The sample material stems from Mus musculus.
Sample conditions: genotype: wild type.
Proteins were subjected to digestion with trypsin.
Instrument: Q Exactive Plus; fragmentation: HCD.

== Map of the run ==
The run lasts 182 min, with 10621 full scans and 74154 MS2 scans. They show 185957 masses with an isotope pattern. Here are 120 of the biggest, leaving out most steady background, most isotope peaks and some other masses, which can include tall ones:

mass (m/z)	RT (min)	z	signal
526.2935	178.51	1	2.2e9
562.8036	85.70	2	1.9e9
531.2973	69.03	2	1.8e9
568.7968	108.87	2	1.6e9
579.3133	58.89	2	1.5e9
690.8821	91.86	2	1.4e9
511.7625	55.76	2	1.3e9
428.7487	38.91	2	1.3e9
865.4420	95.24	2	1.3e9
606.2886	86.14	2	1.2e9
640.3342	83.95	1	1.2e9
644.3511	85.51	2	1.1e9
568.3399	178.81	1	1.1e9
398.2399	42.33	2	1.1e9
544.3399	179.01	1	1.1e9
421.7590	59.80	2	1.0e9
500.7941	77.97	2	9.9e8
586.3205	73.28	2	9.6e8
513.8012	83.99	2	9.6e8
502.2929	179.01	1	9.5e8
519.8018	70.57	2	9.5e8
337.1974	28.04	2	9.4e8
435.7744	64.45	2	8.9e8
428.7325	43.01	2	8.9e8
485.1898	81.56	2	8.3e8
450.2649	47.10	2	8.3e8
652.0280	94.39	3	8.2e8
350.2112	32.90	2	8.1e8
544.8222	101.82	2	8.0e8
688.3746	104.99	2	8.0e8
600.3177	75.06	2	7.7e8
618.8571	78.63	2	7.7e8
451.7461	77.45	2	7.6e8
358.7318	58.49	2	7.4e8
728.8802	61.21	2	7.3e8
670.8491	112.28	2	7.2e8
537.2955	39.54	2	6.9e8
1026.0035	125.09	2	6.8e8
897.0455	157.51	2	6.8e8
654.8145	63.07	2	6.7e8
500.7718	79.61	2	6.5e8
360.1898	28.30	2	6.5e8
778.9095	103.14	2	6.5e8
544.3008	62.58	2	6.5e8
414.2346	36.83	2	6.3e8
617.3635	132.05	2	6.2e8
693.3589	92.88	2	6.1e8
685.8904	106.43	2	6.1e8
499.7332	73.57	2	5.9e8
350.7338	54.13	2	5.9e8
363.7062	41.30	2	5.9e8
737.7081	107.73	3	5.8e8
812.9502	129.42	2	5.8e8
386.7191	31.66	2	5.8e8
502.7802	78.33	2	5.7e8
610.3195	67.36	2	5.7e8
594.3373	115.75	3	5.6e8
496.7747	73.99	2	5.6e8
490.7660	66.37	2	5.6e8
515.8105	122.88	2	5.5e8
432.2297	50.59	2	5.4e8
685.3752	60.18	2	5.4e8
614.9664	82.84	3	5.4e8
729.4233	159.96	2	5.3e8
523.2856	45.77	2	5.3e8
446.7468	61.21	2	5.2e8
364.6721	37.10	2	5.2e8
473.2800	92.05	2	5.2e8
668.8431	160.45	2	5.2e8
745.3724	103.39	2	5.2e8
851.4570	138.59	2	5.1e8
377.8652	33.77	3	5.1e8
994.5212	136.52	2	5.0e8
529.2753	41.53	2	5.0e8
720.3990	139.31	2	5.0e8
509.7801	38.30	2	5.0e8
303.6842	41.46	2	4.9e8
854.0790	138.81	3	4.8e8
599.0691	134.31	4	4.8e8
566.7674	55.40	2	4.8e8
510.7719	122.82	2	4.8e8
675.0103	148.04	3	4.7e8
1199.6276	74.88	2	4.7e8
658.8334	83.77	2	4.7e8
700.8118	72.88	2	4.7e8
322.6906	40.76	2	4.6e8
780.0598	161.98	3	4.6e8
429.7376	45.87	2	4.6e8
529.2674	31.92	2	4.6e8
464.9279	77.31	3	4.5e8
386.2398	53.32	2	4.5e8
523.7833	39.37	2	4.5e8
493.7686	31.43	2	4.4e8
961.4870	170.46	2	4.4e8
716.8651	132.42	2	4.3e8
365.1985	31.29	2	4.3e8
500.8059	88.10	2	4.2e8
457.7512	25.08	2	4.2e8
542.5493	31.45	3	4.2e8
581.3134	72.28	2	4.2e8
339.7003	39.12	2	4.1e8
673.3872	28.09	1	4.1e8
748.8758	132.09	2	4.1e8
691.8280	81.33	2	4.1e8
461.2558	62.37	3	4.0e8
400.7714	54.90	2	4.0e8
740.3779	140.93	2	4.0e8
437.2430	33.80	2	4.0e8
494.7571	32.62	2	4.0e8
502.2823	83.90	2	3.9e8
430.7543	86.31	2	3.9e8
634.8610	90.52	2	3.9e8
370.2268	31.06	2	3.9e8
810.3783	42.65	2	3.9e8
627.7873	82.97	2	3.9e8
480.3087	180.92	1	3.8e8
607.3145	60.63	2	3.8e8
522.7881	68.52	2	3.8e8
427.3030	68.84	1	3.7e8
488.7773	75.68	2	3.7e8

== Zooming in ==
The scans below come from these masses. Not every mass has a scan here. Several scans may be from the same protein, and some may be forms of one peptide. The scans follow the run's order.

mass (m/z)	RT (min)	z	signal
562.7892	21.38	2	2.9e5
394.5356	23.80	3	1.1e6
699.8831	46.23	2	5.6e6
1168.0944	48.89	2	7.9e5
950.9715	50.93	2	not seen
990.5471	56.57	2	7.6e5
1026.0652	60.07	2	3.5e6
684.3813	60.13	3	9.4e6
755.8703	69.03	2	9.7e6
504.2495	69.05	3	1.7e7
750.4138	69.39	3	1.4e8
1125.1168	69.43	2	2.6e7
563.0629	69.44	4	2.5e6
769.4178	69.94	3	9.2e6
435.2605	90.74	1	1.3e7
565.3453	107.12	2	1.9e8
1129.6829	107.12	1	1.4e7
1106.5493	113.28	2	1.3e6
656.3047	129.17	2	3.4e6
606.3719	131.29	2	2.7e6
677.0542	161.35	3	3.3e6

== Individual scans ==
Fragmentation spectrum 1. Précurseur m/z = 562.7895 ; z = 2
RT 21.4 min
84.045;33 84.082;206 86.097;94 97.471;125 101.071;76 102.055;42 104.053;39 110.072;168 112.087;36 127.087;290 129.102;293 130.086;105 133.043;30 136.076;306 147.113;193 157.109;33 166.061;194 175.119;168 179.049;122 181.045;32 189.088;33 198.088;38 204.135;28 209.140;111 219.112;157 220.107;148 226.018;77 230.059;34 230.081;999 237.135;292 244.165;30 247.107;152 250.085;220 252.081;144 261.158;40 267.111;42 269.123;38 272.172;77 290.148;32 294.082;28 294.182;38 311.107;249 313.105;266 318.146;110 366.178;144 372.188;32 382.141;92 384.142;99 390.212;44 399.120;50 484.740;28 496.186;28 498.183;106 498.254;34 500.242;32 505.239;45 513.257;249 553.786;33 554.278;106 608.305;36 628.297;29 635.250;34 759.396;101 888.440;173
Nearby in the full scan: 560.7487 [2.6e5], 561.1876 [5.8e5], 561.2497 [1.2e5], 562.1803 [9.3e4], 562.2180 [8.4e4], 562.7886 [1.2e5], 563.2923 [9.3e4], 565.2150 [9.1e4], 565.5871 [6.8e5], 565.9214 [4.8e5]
Sequences that fit:
#1 VHELEQQNK	very strong, 99%
Labelled peaks: y1 +K (147.113), y2 +N (261.158), y6 (759.396), y7 +E (888.440), y8(2+) +H (513.257), b2 +VH (237.135), b3 +E (366.178), b5 +LE (608.305), y1-H2O (129.102), y1-NH3 (130.086), y3-NH3 (372.188), y4-NH3 (500.242), y5-H2O (628.297), a2 (209.140), parent-H2O(2+) (553.786), parent-NH3(2+) (554.278), E-H2O immonium (84.045), K-NH3 immonium (84.082), L/I immonium (86.097), Q immonium (101.071), E immonium (102.055), H immonium (110.072)

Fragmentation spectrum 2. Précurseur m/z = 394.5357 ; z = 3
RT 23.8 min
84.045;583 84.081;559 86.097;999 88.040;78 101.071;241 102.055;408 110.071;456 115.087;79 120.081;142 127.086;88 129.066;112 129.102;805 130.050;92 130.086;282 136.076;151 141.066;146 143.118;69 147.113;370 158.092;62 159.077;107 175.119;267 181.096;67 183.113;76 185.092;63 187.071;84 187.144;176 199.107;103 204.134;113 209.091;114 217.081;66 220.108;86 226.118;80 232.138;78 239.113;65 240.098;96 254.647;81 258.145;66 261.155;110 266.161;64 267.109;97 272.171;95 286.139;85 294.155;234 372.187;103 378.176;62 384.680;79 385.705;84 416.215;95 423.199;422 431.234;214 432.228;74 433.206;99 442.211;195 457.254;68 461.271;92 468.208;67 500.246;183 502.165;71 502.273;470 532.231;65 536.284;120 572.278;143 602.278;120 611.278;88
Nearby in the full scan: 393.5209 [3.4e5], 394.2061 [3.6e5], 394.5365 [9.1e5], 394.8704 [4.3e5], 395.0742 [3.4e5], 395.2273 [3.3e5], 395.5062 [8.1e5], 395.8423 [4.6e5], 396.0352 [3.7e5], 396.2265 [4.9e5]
Compared with scan 1, this peptide measures about 57.02 Da heavier. Shared peaks include scan 1's y1 and y2. Moved by the same mass: that scan's b2 to 294.155, b3 to 423.199.
Sequences that fit:
#1 (cam)-VHELEQQNK	weak, 50%
#2 VH(cam)ELEQQNK	very weak, 25%
Labelled peaks for the first candidate: y1 +K (147.113), y2 +N (261.155), b2 +(cam)-VH (294.155), b3 +E (423.199), b4 +L (536.284), y1-NH3 (130.086), y3-NH3 (372.187), y4-NH3 (500.246), a1 (129.102), a2 (266.161), E-H2O immonium (84.045), K-NH3 immonium (84.081), L/I immonium (86.097), Q immonium (101.071), E immonium (102.055), H immonium (110.071)

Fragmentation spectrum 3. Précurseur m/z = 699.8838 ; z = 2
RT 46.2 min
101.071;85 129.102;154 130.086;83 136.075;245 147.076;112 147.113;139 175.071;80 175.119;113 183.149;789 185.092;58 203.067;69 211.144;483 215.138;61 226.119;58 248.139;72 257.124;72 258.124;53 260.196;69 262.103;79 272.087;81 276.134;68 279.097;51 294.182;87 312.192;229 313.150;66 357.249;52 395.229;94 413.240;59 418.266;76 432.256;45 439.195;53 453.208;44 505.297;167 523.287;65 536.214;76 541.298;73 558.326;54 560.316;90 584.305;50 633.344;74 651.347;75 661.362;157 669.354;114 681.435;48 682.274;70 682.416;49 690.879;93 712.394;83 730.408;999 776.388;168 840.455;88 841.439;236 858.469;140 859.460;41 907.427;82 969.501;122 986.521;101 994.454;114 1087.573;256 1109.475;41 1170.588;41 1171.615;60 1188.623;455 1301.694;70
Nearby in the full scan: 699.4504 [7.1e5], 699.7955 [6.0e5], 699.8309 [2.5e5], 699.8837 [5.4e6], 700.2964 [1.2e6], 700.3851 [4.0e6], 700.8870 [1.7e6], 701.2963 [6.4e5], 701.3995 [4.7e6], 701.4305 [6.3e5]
Sequences that fit:
#1 PLTTQQPQSGTLK	very strong, 99%
Labelled peaks: y1 +K (147.113), y2 +L (260.196), y4 +GT (418.266), y5 +S (505.297), y7 +PQ (730.408), y8 +Q (858.469), y9 +Q (986.521), y10 +T (1087.573), y11 +T (1188.623), y12 +L (1301.694), b2 +PL (211.144), b3 +T (312.192), b4 +T (413.240), b5 +Q (541.298), b6 +Q (669.354), y1-H2O (129.102), y1-NH3 (130.086), y7-H2O (712.394), y8-H2O (840.455), y8-NH3 (841.439), y9-NH3 (969.501), b3-H2O (294.182), b4-H2O (395.229), b5-H2O (523.287), a2 (183.149), parent-H2O(2+) (690.879), int(LT) (215.138), int(QP) (226.119), int(QQ) (257.124), int(PQS) (313.150), int(PQSGTL) (584.305), Q immonium (101.071)

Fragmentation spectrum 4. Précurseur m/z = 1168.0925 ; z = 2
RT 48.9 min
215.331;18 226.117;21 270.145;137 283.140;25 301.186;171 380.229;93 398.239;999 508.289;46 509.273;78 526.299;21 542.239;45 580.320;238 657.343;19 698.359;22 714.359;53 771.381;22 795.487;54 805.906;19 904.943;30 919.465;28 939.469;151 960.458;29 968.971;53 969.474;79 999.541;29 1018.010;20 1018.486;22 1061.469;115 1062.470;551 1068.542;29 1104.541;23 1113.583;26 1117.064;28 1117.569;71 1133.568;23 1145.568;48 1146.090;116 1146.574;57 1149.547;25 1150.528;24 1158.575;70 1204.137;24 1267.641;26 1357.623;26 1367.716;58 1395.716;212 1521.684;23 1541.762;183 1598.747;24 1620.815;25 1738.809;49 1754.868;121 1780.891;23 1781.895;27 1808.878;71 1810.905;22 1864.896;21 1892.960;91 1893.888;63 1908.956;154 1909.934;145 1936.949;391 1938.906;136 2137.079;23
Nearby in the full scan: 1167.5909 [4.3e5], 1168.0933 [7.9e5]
Sequences that fit:
#1 TPPQRPPPQGGPGQPQGMQPPGK with an M+1 precursor	very strong, 99%
Labelled peaks: y3 +PGK (301.186), y4 +P (398.239), y5 +Q (526.299), y6 +M (657.343), y7 +G (714.359), y9 +PQ (939.469), y18 (1754.868), y21(2+) +PQR (1068.542), y22(2+) +P (1117.064), b5 (580.320), b9 (999.541), b11 +GG (1113.583), b13 +PG (1267.641), b14 +Q (1395.716), b14(2+) (698.359), b16 +PQ (1620.815), b18 +GM (1808.878), b18(2+) (904.943), b19 +Q (1936.949), b19(2+) (968.971), y4-H2O (380.229), y5-NH3 (509.273), b19-NH3(2+) (960.458), a14 (1367.716), a18 (1780.891), a19 (1908.956), parent-H2O(2+) (1158.575), int(PQ) (226.117), int(PQG) (283.140), int(PQGMQ) (542.239), b19(2+)+i (969.474), y22(2+)+i (1117.569), a18+i (1781.895)

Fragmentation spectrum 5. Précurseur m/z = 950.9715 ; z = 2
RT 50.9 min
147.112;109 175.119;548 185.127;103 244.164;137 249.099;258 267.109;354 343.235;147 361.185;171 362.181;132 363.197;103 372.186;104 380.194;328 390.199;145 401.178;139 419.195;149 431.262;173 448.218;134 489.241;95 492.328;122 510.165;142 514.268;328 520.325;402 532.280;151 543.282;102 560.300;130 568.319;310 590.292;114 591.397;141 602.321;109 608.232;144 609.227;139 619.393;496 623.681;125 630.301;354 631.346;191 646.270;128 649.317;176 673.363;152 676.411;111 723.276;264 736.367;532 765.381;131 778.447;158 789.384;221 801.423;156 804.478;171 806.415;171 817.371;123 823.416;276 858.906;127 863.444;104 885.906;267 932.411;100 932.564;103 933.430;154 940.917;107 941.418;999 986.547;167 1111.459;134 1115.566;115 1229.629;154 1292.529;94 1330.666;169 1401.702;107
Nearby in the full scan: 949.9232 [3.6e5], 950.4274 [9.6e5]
Sequences that fit:
#1 LAAEDATNEK(cam)QALQGER	strong, 90%
Labelled peaks: y1 +R (175.119), y3 +GE (361.185), y4 +Q (489.241), y5 +L (602.321), y6 +A (673.363), y7 +Q (801.423), y8 +K(cam) (986.547), y9 +E (1115.566), y10 +N (1229.629), y11 +T (1330.666), y12 +A (1401.702), y15(2+) +AED (858.906), b2 +LA (185.127), y16-NH3(2+) (885.906)

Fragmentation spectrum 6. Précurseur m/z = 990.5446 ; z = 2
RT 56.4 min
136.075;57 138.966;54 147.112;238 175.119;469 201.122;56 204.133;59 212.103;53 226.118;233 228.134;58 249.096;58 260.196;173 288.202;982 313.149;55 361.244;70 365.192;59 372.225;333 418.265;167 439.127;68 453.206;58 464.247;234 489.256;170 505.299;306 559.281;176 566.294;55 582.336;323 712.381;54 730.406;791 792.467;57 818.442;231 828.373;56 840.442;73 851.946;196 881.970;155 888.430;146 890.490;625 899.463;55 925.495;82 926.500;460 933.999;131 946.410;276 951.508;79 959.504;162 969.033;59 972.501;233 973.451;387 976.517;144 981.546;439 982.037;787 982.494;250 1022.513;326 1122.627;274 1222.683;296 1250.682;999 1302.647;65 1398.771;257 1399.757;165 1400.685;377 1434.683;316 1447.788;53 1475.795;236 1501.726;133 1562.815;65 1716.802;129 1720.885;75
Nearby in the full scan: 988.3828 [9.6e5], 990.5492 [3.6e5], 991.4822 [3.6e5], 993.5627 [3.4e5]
Against scan 3, this peptide measures about 581.32 Da heavier. The peaks in common include that scan's y1, y2, y4, y5 and y7. Shifted by that mass: that scan's b2 to 792.467 (b7 here), b5 to 1122.627 (b10 here), b6 to 1250.682 (b11 here).
Sequences that fit:
#1 LSPQRPLTTQQPQSGTLK	very strong, 99%
Labelled peaks: y1 +K (147.112), y2 +L (260.196), y3 +T (361.244), y4 +G (418.265), y5 +S (505.299), y7 +PQ (730.406), y13 (1398.771), y16(2+) +PQR (890.490), y17(2+) +S (933.999), b2 +LS (201.122), b5 +PQR (582.336), b7 +PL (792.467), b10 +TTQ (1122.627), b11 +Q (1250.682), b13 +PQ (1475.795), b14 +S (1562.815), b16 +GT (1720.885), y8-H2O (840.442), y16-NH3(2+) (881.970), y17-NH3(2+) (925.495), b16-H2O(2+) (851.946), a11 (1222.683), a13 (1447.788), parent-H2O(2+) (981.546), parent-NH3(2+) (982.037), int(PQ) (226.118), int(SPQ) (313.149)

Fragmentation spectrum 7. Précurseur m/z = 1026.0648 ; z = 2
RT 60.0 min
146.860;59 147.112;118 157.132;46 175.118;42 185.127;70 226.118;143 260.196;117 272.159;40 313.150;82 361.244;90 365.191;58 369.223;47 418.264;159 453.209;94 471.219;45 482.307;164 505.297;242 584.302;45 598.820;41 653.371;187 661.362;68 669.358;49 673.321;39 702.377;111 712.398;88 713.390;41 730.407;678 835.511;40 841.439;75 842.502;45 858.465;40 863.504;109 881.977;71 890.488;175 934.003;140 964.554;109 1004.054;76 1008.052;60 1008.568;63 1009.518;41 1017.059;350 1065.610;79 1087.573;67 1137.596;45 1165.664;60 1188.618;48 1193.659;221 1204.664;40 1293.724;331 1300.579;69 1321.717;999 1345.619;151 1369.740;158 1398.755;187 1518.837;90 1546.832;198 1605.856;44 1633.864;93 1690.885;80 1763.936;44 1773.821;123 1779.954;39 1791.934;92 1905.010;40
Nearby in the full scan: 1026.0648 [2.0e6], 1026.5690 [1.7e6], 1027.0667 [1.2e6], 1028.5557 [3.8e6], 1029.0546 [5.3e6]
Against scan 6, this peptide measures about 71.04 Da heavier. Shared peaks include that scan's y2, y3, y4, y5, y7, y13, y16(2+) and y17(2+). Moved by the same mass: scan 6's b2 to 272.159 (b3 here), b5 to 653.371 (b6 here), b7 to 863.504 (b8 here), b10 to 1193.659 (b11 here), b11 to 1321.717 (b12 here).
Sequences that fit:
#1 ALSPQRPLTTQQPQSGTLK	very strong, 99%
Labelled peaks: y1 +K (147.112), y2 +L (260.196), y3 +T (361.244), y4 +G (418.264), y5 +S (505.297), y7 +PQ (730.407), y8 +Q (858.465), y10 +TQ (1087.573), y11 +T (1188.618), y13 +PL (1398.755), y16 +PQR (1779.954), y16(2+) (890.488), y17(2+) +S (934.003), b2 +AL (185.127), b3 +S (272.159), b6 +PQR (653.371), b8 +PL (863.504), b9 +T (964.554), b10 +T (1065.610), b11 +Q (1193.659), b12 +Q (1321.717), b12(2+) (661.362), b14 +PQ (1546.832), b15 +S (1633.864), b16 +G (1690.885), b17 +T (1791.934), b18 +L (1905.010), y7-H2O (712.398), y8-NH3 (841.439), y16-NH3(2+) (881.977), a2 (157.132), a8 (835.511), a11 (1165.664), a12 (1293.724), a14 (1518.837), a15 (1605.856), a17 (1763.936), parent-H2O(2+) (1017.059), int(PQ) (226.118), int(SPQ) (313.150), int(PQSGT) (471.219), int(PQSGTL) (584.302), int(PLTTQQ) (669.358)

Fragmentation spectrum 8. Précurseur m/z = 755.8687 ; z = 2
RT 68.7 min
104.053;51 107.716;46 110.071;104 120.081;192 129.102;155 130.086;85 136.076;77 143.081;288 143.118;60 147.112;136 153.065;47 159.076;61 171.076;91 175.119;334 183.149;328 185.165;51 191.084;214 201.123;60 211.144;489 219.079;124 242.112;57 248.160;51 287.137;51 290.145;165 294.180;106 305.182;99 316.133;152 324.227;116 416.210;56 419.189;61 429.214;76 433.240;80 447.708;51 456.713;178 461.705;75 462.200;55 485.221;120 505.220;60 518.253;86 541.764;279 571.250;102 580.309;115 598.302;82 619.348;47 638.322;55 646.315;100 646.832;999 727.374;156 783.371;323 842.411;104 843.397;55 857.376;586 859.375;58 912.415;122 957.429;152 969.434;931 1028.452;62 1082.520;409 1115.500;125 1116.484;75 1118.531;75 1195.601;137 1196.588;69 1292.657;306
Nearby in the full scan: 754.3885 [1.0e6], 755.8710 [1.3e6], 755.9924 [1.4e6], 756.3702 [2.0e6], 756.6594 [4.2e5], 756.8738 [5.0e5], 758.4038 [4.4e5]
Sequences that fit:
#1 SMPLIGEHQVEDR	very strong, 99%
Labelled peaks: y1 +R (175.119), y2 +D (290.145), y3 +E (419.189), y4 +V (518.253), y5 +Q (646.315), y6 +H (783.371), y7 +E (912.415), y7(2+) (456.713), y8 +G (969.434), y8(2+) (485.221), y9 +I (1082.520), y9(2+) (541.764), y10 +L (1195.601), y10(2+) (598.302), y11 +P (1292.657), y11(2+) (646.832), b2 +SM (219.079), b3 +P (316.133), b4 +L (429.214), y7-H2O(2+) (447.708), y11-NH3(2+) (638.322), a2 (191.084), int(PL-CO) (183.149), int(PL) (211.144), int(PLI) (324.227), M immonium (104.053), H immonium (110.071)

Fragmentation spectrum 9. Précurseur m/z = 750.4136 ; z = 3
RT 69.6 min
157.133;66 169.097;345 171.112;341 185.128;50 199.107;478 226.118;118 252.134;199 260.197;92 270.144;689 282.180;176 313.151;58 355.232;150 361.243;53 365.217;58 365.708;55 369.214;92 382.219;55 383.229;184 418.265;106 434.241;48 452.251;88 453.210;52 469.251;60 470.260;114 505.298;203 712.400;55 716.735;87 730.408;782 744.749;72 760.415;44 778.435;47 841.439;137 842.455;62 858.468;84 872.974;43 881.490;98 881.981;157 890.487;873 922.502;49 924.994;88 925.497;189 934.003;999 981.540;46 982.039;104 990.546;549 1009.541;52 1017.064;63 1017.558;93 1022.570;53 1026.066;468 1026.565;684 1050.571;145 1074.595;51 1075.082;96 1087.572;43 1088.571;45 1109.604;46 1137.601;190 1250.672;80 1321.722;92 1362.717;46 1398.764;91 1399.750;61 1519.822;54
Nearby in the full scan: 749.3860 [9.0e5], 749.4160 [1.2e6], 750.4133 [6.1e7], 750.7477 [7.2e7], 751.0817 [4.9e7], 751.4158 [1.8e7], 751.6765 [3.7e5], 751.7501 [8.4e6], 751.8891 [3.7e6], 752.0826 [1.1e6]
Compared with scan 7, this peptide measures about 198.10 Da heavier. Recurring here: that scan's y4, y5, y7, y8, y10, y13, y16(2+) and y17(2+). Shifted by that mass, divided by the ion's charge: that scan's b2 to 383.229 (b4 here), b3 to 470.260 (b5 here), b12 to 1519.822 (b14 here), b12(2+) to 760.415 (b14(2+) here).
Sequences that fit:
#1 TPALSPQRPLTTQQPQSGTLK	very strong, 99%
Labelled peaks: y2 +LK (260.197), y3 +T (361.243), y4 +G (418.265), y5 +S (505.298), y7 +PQ (730.408), y7(2+) (365.708), y8 +Q (858.468), y10 +TQ (1087.572), y13 +PLT (1398.764), y16(2+) +PQR (890.487), y17(2+) +S (934.003), y18(2+) +L (990.546), y19(2+) +A (1026.066), y20(2+) +P (1074.595), y20(3+) (716.735), b2 +TP (199.107), b3 +A (270.144), b4 +L (383.229), b5 +S (470.260), b14 (1519.822), b14(2+) (760.415), b16(2+) +PQ (872.974), y7-H2O (712.400), y8-NH3 (841.439), y16-H2O(2+) (881.490), y16-NH3(2+) (881.981), y17-H2O(2+) (924.994), y17-NH3(2+) (925.497), y18-H2O(2+) (981.540), y18-NH3(2+) (982.039), y19-H2O(2+) (1017.064), y19-NH3(2+) (1017.558), b3-H2O (252.134), b4-H2O (365.217), b5-H2O (452.251), a2 (171.112), a4 (355.232), int(AL-CO) (157.133), int(PA) (169.097), int(AL) (185.128), int(PQ) (226.118), int(PAL) (282.180), int(SPQ) (313.151), int(PALS) (369.214), int(PQR) (382.219), int(SPQR) (469.251), y19(2+)+i (1026.565), y10+i (1088.571)

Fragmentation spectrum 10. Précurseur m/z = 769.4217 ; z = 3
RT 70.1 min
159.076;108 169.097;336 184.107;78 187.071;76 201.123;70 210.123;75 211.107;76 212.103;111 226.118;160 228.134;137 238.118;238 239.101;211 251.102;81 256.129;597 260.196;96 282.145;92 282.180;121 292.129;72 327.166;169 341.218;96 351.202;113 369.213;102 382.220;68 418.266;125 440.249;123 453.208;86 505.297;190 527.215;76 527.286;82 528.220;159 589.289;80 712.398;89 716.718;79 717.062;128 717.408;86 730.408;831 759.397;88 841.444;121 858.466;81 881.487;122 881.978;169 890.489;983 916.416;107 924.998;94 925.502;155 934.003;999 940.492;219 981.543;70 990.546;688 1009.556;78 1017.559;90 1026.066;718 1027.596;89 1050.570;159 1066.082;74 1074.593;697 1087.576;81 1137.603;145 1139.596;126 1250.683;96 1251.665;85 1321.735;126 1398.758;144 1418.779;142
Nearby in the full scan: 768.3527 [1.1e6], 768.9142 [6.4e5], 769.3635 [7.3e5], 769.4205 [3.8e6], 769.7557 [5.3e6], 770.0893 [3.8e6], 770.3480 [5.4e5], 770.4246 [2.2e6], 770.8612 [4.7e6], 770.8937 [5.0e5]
Relative to scan 9, this peptide measures about 57.02 Da heavier. Shared peaks include that scan's y8, y10, y13, y16(2+), y17(2+), y18(2+), y19(2+) and y20(2+). Moved by the same mass: that scan's b2 to 256.129, b3 to 327.166, b4 to 440.249, b5 to 527.286.
Sequences that fit:
#1 (cam)-TPALSPQRPLTTQQPQSGTLK	strong, 90%
Labelled peaks: y2 +LK (260.196), y4 +GT (418.266), y5 +S (505.297), y7 +PQ (730.408), y8 +Q (858.466), y10 +TQ (1087.576), y13 +PLT (1398.758), y16(2+) +PQR (890.489), y17(2+) +S (934.003), y18(2+) +L (990.546), y19(2+) +A (1026.066), y20(2+) +P (1074.593), b1 +(cam)-T (159.076), b2 +P (256.129), b3 +A (327.166), b4 +L (440.249), b5 +S (527.286), y4-NH3(2+) (201.123), y7-H2O (712.398), y8-NH3 (841.444), y16-H2O(2+) (881.487), y16-NH3(2+) (881.978), y17-H2O(2+) (924.998), y18-H2O(2+) (981.543), y19-NH3(2+) (1017.559), y20-NH3(2+) (1066.082), b2-H2O (238.118), a2 (228.134), int(PA) (169.097), int(PQ) (226.118), int(PAL) (282.180), int(PALS) (369.213), int(PQR) (382.220), y17-H2O(2+)+i (925.502)

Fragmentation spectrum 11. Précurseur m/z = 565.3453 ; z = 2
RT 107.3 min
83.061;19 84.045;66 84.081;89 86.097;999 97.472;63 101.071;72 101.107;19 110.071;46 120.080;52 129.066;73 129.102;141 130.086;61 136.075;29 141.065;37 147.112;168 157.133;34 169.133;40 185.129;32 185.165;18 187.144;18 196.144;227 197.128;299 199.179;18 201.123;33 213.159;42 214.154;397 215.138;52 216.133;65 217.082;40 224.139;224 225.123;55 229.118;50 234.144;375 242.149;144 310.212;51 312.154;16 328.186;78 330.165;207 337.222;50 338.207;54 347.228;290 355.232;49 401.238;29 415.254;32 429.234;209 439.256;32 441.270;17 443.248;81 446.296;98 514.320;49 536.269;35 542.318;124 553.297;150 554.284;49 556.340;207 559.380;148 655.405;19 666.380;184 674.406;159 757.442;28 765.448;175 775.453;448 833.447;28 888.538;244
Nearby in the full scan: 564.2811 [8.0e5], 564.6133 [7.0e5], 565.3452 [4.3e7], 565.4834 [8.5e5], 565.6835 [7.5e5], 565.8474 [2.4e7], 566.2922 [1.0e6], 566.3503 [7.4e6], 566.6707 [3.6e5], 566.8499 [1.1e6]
Sequences that fit:
#1 QLITDLVISK	very strong, 99%
Labelled peaks: y1 +K (147.112), y2 +S (234.144), y3 +I (347.228), y4 +V (446.296), y5 +L (559.380), y6 +D (674.406), y7 +T (775.453), y8 +I (888.538), b2 +QL (242.149), b3 +I (355.232), y1-H2O (129.102), y1-NH3 (130.086), y2-H2O (216.133), y7-H2O (757.442), b2-H2O (224.139), b2-NH3 (225.123), b3-H2O (337.222), b3-NH3 (338.207), b4-NH3 (439.256), b5-H2O (553.297), b5-NH3 (554.284), b6-H2O (666.380), b7-H2O (765.448), a1 (101.071), a2 (214.154), parent-H2O(2+) (556.340), int(LV-CO) (185.165), int(IT-CO) (187.144), int(IT-H2O) (197.128), int(IS) (201.123), int(LV) (213.159), int(IT) (215.138), int(TD) (217.082), int(DL) (229.118), int(ITD-H2O) (312.154), int(DLV) (328.186), int(ITD) (330.165), int(TDLV) (429.234), int(DLVI) (441.270), int(LITD) (443.248), Q-NH3 immonium (84.045), K-NH3 immonium (84.081), L/I immonium (86.097), K immonium (101.107)

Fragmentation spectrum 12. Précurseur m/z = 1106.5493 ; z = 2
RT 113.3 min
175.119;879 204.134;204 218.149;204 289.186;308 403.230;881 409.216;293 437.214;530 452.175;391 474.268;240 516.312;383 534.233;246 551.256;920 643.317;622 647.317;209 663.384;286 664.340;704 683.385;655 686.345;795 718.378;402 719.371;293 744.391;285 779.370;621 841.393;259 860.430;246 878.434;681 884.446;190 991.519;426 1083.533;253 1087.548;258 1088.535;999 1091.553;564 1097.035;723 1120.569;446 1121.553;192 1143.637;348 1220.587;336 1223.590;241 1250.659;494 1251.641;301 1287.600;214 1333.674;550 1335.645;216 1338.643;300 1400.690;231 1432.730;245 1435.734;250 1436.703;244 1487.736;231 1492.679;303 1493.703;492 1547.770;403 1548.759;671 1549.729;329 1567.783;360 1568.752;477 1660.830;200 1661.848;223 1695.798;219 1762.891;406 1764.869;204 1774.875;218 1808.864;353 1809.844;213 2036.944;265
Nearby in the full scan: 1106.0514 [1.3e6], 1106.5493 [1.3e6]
Sequences that fit:
#1 LGEHNIDVLEGNEQFINAAK with an M+1 precursor	strong, 90%
Labelled peaks: y2 +AK (218.149), y3 +A (289.186), y4 +N (403.230), y5 +I (516.312), y6 +F (663.384), y10 (1091.553), y11 +E (1220.587), y12 +L (1333.674), y13 +V (1432.730), y14 +D (1547.770), y15 +I (1660.830), y16 +N (1774.875), b4 (437.214), b5 +N (551.256), b6 +I (664.340), b7 +D (779.370), b8 +V (878.434), b9 +L (991.519), b10 +E (1120.569), b15 (1695.798), b16 +I (1808.864), b5-NH3 (534.233), b6-NH3 (647.317), b8-H2O (860.430), a4 (409.216), parent-H2O(2+) (1097.035)

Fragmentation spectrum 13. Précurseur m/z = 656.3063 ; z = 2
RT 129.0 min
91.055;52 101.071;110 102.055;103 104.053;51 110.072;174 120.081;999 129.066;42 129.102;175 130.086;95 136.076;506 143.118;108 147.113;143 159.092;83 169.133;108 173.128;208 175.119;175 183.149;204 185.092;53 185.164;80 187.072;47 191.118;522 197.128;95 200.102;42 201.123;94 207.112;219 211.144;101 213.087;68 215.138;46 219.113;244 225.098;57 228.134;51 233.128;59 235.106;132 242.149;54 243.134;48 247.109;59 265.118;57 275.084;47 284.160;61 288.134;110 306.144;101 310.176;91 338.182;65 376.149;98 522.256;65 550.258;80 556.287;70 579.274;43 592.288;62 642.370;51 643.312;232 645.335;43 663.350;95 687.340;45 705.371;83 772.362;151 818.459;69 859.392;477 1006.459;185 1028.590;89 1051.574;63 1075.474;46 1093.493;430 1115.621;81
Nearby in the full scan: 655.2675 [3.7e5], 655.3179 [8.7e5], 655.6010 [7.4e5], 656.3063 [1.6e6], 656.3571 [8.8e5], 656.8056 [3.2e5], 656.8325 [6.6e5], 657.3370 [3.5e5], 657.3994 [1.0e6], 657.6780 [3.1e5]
Sequences that fit:
#1 AFSFSESSFFR	very strong, 99%
Labelled peaks: y1 +R (175.119), y4 +SFF (556.287), y5 +S (643.312), y6 +E (772.362), y7 +S (859.392), y8 +F (1006.459), y9 +S (1093.493), b2 +AF (219.113), b3 +S (306.144), y9-H2O (1075.474), b3-H2O (288.134), a2 (191.118), int(FS-CO) (207.112), int(FS) (235.106), E immonium (102.055), F immonium (120.081)

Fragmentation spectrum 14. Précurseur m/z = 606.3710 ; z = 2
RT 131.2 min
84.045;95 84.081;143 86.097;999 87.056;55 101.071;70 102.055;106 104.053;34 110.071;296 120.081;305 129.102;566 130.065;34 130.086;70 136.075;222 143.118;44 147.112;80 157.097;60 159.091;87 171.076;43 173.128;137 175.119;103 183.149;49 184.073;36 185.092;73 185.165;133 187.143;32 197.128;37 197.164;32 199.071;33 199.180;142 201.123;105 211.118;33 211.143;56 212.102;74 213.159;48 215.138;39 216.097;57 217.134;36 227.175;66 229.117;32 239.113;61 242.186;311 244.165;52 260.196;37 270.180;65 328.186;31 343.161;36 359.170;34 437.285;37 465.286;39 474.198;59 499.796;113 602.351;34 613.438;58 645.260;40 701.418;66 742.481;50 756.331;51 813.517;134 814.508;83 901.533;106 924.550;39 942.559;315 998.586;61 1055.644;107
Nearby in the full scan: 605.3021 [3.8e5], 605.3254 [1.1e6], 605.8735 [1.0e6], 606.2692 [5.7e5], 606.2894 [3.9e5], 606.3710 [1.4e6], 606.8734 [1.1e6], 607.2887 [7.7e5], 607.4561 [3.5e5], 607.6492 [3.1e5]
Sequences that fit:
#1 (cam)-VLEAELLVLR	strong, 85%
#2 VLPSIVNEVLK with an M+1 precursor	very weak, 5%
Labelled peaks for the first candidate: y1 +R (175.119), y5 (613.438), y6 +E (742.481), y7 +A (813.517), y8 +E (942.559), y9 +L (1055.644), b1 +(cam)-V (157.097), b2 +L (270.180), a1 (129.102), a2 (242.186), int(LV-CO) (185.165), int(LL-CO) (199.180), int(LV) (213.159), int(LL) (227.175), E-H2O immonium (84.045), L/I immonium (86.097), E immonium (102.055)

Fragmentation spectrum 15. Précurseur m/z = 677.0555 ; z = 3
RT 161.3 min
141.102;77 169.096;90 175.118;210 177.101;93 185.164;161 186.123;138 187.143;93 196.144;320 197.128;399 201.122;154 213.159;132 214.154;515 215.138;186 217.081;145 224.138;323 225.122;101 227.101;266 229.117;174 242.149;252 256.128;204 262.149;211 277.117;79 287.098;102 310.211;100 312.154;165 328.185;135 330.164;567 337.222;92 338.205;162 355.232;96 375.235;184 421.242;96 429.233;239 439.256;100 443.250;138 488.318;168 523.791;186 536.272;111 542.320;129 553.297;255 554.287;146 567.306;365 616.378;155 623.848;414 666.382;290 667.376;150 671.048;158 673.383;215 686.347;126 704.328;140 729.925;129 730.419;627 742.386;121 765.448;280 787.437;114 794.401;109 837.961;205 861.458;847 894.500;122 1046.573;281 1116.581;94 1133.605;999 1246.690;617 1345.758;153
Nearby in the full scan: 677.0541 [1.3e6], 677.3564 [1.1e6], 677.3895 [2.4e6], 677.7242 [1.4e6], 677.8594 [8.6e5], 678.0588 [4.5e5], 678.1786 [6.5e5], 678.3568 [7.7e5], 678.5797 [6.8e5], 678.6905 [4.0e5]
Against scan 11, the neutral mass is about 899.47 Da heavier. Shared peaks include scan 11's b2 and b3. Shifted by that mass: scan 11's y1 to 1046.573 (y8 here), y2 to 1133.605 (y9 here), y3 to 1246.690 (y10 here), y4 to 1345.758 (y11 here).
Sequences that fit:
#1 QLITDLVISK(cam)MNQLLSR	strong, 90%
Labelled peaks: y1 +R (175.118), y2 +S (262.149), y3 +L (375.235), y4 +L (488.318), y5 +Q (616.378), y6 +N (730.419), y7 +M (861.458), y8 +K(cam) (1046.573), y8(2+) (523.791), y9 +S (1133.605), y9(2+) (567.306), y10 +I (1246.690), y10(2+) (623.848), y11 +V (1345.758), y11(2+) (673.383), y12(2+) +L (729.925), y13(2+) +D (787.437), y14(2+) +T (837.961), y15(2+) +I (894.500), b2 +QL (242.149), b3 +I (355.232), y9-NH3 (1116.581), b2-H2O (224.138), b2-NH3 (225.122), b3-H2O (337.222), b3-NH3 (338.205), b4-NH3 (439.256), b5-H2O (553.297), b6-H2O (666.382), b7-H2O (765.448), a2 (214.154), parent-H2O(3+) (671.048), int(LV-CO) (185.164), int(IT-CO) (187.143), int(IT-H2O) (197.128), int(IS) (201.122), int(LV) (213.159), int(IT) (215.138), int(TD) (217.081), int(DL) (229.117), int(ITD-H2O) (312.154), int(DLV) (328.185), int(ITD) (330.164), int(TDLV) (429.233), int(LITD) (443.250)

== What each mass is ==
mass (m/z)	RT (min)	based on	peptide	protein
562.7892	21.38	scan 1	VHELEQQNK	Nefl
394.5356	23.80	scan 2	(cam)-VHELEQQNK (uncertain)	Nefl, if the peptide is right
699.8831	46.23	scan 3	PLTTQQPQSGTLK	Syn2
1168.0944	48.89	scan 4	TPPQRPPPQGGPGQPQGMQPPGK with an M+1 precursor	Syn2
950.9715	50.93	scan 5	LAAEDATNEK(cam)QALQGER	Nefl
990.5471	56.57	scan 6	LSPQRPLTTQQPQSGTLK	Syn2
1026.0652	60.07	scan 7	ALSPQRPLTTQQPQSGTLK	Syn2
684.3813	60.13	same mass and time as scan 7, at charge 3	ALSPQRPLTTQQPQSGTLK	Syn2
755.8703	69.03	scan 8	SMPLIGEHQVEDR	Syn2
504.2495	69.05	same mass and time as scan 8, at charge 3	SMPLIGEHQVEDR	Syn2
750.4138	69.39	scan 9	TPALSPQRPLTTQQPQSGTLK	Syn2
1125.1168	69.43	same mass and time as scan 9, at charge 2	TPALSPQRPLTTQQPQSGTLK	Syn2
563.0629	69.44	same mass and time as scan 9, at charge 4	TPALSPQRPLTTQQPQSGTLK	Syn2
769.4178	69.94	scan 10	(cam)-TPALSPQRPLTTQQPQSGTLK	Syn2
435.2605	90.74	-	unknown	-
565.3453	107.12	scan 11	QLITDLVISK	Syn2
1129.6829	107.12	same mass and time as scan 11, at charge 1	QLITDLVISK	Syn2
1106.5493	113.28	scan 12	LGEHNIDVLEGNEQFINAAK with an M+1 precursor	Trypsin (P00761) of Sus scrofa, a contaminant
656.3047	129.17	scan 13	AFSFSESSFFR	Syn2
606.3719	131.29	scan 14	(cam)-VLEAELLVLR	Nefl
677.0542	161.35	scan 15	QLITDLVISK(cam)MNQLLSR	Syn2

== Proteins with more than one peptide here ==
- Scans 1, 5 and 14: 3 peptides of Neurofilament light polypeptide (Nefl, P08551). These scans cover residues 108-126 and 148-164 of its 543 residues. Scan 2 may belong here too.
- Scans 3, 4, 6, 7, 8, 9, 10, 11, 13 and 15: 9 peptides of Synapsin-2 (Syn2, Q64332). These scans cover residues 392-442, 449-471 and 550-560 of its 586 residues.